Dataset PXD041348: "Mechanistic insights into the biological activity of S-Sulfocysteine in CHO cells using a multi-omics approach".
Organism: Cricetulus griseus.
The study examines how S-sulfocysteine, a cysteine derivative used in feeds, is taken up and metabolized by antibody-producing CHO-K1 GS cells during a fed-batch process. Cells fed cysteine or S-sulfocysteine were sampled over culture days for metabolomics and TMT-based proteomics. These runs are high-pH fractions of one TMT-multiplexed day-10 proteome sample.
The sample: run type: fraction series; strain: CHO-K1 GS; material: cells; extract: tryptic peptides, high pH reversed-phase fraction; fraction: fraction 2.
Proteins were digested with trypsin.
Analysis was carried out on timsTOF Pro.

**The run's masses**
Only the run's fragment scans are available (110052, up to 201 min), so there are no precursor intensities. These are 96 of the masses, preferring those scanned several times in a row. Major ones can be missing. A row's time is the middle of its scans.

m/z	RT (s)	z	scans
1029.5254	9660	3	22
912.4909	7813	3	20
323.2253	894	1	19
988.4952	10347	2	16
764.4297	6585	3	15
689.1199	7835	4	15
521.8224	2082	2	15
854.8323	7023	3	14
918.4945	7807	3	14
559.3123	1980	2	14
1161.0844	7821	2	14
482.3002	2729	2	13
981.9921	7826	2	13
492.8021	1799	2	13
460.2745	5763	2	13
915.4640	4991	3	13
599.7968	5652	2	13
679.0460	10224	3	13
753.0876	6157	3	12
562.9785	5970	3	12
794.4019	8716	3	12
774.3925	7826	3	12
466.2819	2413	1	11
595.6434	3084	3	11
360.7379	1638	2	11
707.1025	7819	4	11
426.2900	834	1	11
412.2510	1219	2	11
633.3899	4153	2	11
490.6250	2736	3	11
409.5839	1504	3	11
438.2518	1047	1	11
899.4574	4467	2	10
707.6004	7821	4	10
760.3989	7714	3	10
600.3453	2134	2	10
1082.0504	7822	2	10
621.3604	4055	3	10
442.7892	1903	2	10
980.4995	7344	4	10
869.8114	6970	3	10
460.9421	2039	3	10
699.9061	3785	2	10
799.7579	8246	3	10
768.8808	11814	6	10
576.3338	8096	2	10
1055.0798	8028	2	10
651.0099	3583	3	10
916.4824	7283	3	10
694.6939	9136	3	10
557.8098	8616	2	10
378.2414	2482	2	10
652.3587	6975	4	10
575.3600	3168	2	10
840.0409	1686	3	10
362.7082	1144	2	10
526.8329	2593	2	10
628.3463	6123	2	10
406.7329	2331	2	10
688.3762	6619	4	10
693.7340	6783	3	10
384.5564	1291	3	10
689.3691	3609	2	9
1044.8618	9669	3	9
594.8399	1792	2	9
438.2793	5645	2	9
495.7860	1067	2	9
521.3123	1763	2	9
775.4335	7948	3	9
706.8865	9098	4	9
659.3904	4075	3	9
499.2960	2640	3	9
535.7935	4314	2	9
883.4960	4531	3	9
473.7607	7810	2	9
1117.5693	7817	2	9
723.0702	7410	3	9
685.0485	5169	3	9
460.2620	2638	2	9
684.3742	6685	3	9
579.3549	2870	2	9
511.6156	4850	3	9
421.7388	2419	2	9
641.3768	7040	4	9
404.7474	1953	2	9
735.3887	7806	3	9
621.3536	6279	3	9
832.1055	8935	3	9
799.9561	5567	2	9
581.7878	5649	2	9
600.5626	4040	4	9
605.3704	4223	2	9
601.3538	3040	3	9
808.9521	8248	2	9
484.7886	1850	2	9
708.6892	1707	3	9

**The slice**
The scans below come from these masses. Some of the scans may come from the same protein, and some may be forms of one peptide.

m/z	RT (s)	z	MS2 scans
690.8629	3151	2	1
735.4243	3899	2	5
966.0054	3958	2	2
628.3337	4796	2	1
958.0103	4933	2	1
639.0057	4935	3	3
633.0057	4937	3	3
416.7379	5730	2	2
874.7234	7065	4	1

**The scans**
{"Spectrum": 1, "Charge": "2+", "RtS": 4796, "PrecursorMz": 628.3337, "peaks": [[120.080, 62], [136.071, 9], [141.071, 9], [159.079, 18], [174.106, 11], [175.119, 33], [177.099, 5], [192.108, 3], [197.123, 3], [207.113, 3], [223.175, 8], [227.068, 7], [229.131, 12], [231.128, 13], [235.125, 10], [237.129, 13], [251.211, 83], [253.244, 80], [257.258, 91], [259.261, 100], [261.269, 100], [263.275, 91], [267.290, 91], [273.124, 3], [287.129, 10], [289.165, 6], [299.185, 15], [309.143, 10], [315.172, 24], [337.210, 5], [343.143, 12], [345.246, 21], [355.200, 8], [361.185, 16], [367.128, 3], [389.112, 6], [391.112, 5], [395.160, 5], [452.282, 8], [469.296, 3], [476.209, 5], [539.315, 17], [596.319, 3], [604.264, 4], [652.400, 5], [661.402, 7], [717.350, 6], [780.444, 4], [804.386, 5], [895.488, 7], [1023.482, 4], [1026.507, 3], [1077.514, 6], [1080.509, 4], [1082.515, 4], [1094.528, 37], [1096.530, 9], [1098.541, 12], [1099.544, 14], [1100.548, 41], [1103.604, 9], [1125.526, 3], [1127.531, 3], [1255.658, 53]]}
Annotated peaks: y1 (175.12) | y3 (361.19) | y4 (476.21) | y5 (604.26) | y6 (717.35) | y7 (804.39) | b1 (452.28) | b2 (539.32) | b3 (652.40) | b5 (895.49) | y2-NH3 (273.12) | prec (1255.66) | imm F (120.08)
What it could be:
1) (tmtpro)-FSIQDADR: good, 90%
Protein: Phospholipid scramblase (Plscr3, G3GY88)

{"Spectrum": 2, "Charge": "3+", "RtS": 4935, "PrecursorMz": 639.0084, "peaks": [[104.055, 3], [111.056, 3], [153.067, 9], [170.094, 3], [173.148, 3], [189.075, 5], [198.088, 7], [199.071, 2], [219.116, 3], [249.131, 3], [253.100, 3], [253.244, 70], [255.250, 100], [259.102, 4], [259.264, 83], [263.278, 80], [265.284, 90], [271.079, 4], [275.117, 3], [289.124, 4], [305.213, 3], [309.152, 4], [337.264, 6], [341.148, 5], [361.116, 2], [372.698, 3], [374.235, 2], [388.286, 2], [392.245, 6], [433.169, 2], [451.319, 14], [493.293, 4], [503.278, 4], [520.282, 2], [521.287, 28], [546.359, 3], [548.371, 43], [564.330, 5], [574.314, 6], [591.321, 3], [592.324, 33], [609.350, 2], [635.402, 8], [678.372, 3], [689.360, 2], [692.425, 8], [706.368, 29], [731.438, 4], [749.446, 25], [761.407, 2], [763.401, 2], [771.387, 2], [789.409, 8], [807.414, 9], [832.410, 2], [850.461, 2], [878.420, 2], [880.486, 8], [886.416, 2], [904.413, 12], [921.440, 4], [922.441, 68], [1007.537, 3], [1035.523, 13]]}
Annotated peaks: y1 (451.32) | y2 (548.37) | y3 (635.40) | y4 (692.43) | y5 (749.45) | y6 (880.49) | b1 (392.25) | b2 (521.29) | b3 (592.32) | b4 (706.37) | b5 (807.41) | b6 (922.44) | b7 (1035.52) | y5-H2O (731.44) | b2-H2O (503.28) | b3-H2O (574.31) | b5-H2O (789.41) | a2 (493.29) | a3 (564.33) | a4 (678.37) | whole tag (305.21)
What it could be:
1) (tmtpro)-SEANTDLMGGSPK(tmtpro): firm, 99%
Protein: Monocarboxylate transporter 1 (Slc16a1, G3IDS7)

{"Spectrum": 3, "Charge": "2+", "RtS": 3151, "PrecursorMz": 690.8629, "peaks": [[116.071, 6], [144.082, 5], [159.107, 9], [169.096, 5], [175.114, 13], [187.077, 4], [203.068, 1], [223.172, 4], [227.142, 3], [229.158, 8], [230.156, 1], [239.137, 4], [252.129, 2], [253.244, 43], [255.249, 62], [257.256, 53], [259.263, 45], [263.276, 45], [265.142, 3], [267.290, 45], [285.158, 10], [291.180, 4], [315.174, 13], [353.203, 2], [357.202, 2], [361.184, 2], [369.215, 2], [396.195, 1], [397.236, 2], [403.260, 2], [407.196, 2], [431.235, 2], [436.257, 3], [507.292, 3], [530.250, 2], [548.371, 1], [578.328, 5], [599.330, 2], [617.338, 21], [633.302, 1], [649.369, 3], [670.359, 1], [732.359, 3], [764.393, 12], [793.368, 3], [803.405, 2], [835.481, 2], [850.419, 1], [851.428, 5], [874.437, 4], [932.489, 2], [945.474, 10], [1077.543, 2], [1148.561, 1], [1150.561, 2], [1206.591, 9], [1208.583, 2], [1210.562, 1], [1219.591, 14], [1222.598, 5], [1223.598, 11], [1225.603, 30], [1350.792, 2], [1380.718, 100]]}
Annotated peaks: y3 (431.24) | y5 (617.34) | y6 (732.36) | y7 (803.41) | y8 (874.44) | y9 (945.47) | b1 (436.26) | b2 (507.29) | b3 (578.33) | b4 (649.37) | b5 (764.39) | b6 (851.43) | b9 (1206.59) | y5-H2O (599.33) | b7-H2O (932.49) | prec (1380.72)
What it could be:
1) (tmtpro)-MAAADSVQQR: good, 90%
Protein: Serine/arginine repetitive matrix protein 1 (Srrm1, A0A9J7FEP5)

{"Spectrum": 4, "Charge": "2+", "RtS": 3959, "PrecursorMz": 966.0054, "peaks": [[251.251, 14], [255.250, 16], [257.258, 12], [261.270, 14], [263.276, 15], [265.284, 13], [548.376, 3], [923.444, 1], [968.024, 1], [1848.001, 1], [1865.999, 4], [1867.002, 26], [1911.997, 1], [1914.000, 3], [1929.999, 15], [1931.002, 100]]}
Annotated peaks: y2 (548.38) | prec (1931.00)
What it could be:
1) (tmtpro)-SEANTDLM(ox)GGSPK(tmtpro): tentative, 60%
Protein: Monocarboxylate transporter 1 (Slc16a1, G3IDS7), if the peptide is right

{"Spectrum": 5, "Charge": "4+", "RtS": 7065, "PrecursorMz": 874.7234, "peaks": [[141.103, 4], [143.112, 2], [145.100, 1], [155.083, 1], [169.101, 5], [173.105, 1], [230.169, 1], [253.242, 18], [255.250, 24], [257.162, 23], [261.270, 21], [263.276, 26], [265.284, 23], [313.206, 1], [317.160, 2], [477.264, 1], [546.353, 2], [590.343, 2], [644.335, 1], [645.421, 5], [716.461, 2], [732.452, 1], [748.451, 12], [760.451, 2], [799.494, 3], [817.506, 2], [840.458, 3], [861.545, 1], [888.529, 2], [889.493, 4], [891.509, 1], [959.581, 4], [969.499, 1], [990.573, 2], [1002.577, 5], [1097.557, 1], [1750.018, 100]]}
Annotated peaks: y6 (644.34) | y8 (840.46) | y9 (969.50) | y10 (1097.56) | b3 (546.35) | b4 (645.42) | b5 (716.46) | b6 (817.51) | b8 (959.58) | b6-H2O (799.49)
What it could be:
1) (tmtpro)-AVAVATAAPATPAAISAATTTSAQQEPVAATEPR: good, 90%
Protein: Serine/arginine repetitive matrix protein 1 (Srrm1, A0A9J7FEP5)

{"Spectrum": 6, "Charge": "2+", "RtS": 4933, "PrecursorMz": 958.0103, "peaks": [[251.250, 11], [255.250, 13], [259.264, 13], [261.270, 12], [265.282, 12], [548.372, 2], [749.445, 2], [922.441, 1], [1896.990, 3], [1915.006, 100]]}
Same neutral mass as scan 2, in a different charge state and at about the same time. Recurring here: scan 2's b6, y2 and y5.
Annotated peaks: y2 (548.37) | y5 (749.45) | b6 (922.44) | prec (1915.01)
What it could be:
1) (tmtpro)-SEANTDLMGGSPK(tmtpro): good, 90%
Protein: Monocarboxylate transporter 1 (Slc16a1, G3IDS7)

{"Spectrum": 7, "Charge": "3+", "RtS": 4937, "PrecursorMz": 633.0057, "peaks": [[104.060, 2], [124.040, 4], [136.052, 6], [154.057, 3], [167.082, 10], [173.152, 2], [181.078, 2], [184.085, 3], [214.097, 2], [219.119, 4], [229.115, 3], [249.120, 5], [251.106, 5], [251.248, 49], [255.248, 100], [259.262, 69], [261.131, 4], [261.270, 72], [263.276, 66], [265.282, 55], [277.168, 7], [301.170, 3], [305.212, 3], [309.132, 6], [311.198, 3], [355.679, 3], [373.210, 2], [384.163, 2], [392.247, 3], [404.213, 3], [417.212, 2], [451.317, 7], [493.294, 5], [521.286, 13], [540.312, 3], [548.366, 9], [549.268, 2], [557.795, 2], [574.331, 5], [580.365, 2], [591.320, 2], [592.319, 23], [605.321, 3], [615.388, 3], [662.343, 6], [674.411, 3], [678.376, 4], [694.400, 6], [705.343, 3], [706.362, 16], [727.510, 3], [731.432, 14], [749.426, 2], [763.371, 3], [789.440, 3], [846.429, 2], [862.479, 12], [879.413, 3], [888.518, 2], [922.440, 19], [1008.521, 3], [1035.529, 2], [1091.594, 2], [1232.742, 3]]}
Against scan 2, the neutral mass is about 18.01 Da lighter. Recurring here: scan 2's b1, b2, b3, b4, b6, b7, y1 and y2. Moved by the same mass: scan 2's y4 to 674.41, y5 to 731.43, y6 to 862.48.
Annotated peaks: y1 (451.32) | y2 (548.37) | y4 (674.41) | y5 (731.43) | y6 (862.48) | b1 (392.25) | b2 (521.29) | b3 (592.32) | b4 (706.36) | b6 (922.44) | b7 (1035.53) | a2 (493.29) | whole tag (305.21)
What it could be:
1) (tmtpro)-SEANTDLMGGS(-h2o)PK(tmtpro): good, 85%
Protein: Monocarboxylate transporter 1 (Slc16a1, G3IDS7)

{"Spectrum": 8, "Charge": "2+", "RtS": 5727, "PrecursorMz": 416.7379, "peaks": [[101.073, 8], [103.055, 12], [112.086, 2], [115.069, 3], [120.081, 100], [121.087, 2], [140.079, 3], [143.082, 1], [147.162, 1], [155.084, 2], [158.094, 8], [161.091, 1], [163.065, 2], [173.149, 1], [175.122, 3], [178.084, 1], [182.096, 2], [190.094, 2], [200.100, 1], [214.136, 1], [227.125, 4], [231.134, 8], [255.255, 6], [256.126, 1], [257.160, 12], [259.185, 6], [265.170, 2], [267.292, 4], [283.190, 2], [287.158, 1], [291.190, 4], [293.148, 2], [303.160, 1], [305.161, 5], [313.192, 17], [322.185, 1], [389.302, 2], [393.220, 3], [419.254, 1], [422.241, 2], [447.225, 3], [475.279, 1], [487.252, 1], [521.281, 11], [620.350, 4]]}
Annotated peaks: y1 (175.12) | y2 (322.19) | y3 (393.22) | y5 (521.28) | y6 (620.35) | y1-NH3 (158.09) | y2-NH3 (305.16) | b5-H2O (422.24) | internal AA (143.08) | internal GAA (200.10) | imm R-NH3 (112.09) | imm F (120.08)
What it could be:
1) (ac)-AVVGAAFR: fair, 65%
Protein: Transmembrane protein 256 (Tmem256, G3GY87), if the peptide is right

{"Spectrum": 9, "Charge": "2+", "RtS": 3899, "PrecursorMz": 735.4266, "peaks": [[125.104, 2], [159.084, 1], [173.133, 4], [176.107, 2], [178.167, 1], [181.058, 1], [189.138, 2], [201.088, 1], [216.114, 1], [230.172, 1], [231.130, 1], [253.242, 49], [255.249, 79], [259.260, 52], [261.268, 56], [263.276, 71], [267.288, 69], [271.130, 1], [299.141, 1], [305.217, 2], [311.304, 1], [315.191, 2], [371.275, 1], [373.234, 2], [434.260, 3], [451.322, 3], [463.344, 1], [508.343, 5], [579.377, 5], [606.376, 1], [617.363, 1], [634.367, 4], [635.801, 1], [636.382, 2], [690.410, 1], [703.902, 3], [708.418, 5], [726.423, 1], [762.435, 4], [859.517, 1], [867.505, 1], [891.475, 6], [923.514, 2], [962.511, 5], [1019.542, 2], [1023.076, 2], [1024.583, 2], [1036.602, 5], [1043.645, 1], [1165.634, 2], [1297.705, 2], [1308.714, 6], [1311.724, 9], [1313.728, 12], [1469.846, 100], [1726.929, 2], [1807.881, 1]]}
Annotated peaks: y1 (451.32) | y2 (508.34) | y3 (579.38) | y4 (708.42) | y7 (1036.60) | b1 (434.26) | b3 (634.37) | b4 (762.44) | b5 (891.48) | b6 (962.51) | b7 (1019.54) | y4-H2O (690.41) | a3 (606.38) | prec-H2O++ (726.42) | prec (1469.85) | whole tag (305.22)
What it could be:
1) (tmtpro)-ESLQEAGK(tmtpro): good, 90%
Protein: Monocarboxylate transporter 1 (Slc16a1, G3IDS7)

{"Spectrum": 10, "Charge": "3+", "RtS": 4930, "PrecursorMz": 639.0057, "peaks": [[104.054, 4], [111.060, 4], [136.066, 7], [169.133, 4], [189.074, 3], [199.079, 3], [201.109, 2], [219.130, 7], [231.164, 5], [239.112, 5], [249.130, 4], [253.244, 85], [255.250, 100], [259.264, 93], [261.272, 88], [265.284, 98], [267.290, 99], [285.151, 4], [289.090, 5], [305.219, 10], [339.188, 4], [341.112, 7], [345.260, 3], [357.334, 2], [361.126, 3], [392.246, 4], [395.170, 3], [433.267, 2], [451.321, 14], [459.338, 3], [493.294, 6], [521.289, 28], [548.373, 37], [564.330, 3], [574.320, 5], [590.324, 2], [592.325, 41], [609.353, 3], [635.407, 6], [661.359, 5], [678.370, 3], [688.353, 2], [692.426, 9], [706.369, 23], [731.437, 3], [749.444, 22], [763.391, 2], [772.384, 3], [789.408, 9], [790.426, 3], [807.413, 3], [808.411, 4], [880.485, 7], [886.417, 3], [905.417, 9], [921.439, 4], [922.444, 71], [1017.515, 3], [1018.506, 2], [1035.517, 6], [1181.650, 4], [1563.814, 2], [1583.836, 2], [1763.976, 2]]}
The same precursor as scan 2 and at about the same time. Shared peaks include scan 2's b6, b7, y1, y2, y3, y4, y5 and y6.
Annotated peaks: y1 (451.32) | y2 (548.37) | y3 (635.41) | y4 (692.43) | y5 (749.44) | y6 (880.49) | b1 (392.25) | b2 (521.29) | b3 (592.33) | b4 (706.37) | b5 (807.41) | b6 (922.44) | b7 (1035.52) | y5-H2O (731.44) | b3-H2O (574.32) | b4-H2O (688.35) | b5-H2O (789.41) | b6-NH3 (905.42) | b7-H2O (1017.52) | b7-NH3 (1018.51) | a2 (493.29) | a3 (564.33) | a4 (678.37) | imm M (104.05)
What it could be:
1) (tmtpro)-SEANTDLMGGSPK(tmtpro): firm, 99%
Protein: Monocarboxylate transporter 1 (Slc16a1, G3IDS7)

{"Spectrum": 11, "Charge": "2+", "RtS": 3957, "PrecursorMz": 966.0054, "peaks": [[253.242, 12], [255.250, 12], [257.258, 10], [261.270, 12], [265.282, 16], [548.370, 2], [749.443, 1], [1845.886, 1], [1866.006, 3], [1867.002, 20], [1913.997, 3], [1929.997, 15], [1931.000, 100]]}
Annotated peaks: y2 (548.37) | y5 (749.44) | prec (1931.00)
What it could be:
1) (tmtpro)-SEANTDLM(ox)GGSPK(tmtpro): tentative, 60%
Protein: Monocarboxylate transporter 1 (Slc16a1, G3IDS7), if the peptide is right

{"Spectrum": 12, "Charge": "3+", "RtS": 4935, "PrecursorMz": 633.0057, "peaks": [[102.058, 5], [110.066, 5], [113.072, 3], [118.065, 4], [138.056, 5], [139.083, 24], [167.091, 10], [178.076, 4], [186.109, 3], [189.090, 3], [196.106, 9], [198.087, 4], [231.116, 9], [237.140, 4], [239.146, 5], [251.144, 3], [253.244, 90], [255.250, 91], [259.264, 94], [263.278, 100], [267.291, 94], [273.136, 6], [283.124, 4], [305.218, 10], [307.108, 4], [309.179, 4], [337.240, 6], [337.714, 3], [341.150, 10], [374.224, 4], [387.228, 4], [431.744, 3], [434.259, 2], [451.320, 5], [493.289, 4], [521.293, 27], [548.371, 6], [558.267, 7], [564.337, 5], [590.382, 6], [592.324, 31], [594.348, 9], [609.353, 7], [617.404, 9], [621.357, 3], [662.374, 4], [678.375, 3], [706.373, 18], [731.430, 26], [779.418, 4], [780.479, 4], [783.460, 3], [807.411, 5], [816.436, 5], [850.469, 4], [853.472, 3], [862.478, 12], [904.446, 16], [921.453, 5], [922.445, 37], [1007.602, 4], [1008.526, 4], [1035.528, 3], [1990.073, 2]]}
Same precursor as scan 7 and at about the same time. Shared peaks include that scan's b3, b4, b6, b7, y1, y2, y5 and y6.
Annotated peaks: y1 (451.32) | y2 (548.37) | y3 (617.40) | y4++ (337.71) | y5 (731.43) | y6 (862.48) | y6++ (431.74) | b2 (521.29) | b3 (592.32) | b4 (706.37) | b5 (807.41) | b6 (922.45) | b7 (1035.53) | b6-H2O (904.45) | a2 (493.29) | a3 (564.34) | a4 (678.38) | a5 (779.42)
What it could be:
1) (tmtpro)-SEANTDLMGGS(-h2o)PK(tmtpro): good, 90%
Protein: Monocarboxylate transporter 1 (Slc16a1, G3IDS7)

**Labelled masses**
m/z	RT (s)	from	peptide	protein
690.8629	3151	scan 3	(tmtpro)-MAAADSVQQR	Srrm1
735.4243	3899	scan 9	(tmtpro)-ESLQEAGK(tmtpro)	Slc16a1
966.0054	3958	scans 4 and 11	(tmtpro)-SEANTDLM(ox)GGSPK(tmtpro) (uncertain)	Slc16a1, if the peptide is right
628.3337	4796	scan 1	(tmtpro)-FSIQDADR	Plscr3
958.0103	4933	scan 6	(tmtpro)-SEANTDLMGGSPK(tmtpro)	Slc16a1
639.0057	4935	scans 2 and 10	(tmtpro)-SEANTDLMGGSPK(tmtpro)	Slc16a1
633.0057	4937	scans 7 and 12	(tmtpro)-SEANTDLMGGS(-h2o)PK(tmtpro)	Slc16a1
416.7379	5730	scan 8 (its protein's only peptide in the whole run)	(ac)-AVVGAAFR (uncertain)	Tmem256, if the peptide is right (rests on one peptide)
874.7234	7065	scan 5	(tmtpro)-AVAVATAAPATPAAISAATTTSAQQEPVAATEPR	Srrm1

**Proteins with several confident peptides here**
- Scans 2, 6, 7, 9, 10 and 12: 2 peptides of Monocarboxylate transporter 1 (Slc16a1, G3IDS7). These scans cover residues 212-232 of its 494 residues. Scans 4 and 11 may belong here too.
- Scans 3 and 5: 2 peptides of Serine/arginine repetitive matrix protein 1 (Srrm1, A0A9J7FEP5). These scans cover residues 483-492 and 863-896 of its 931 residues.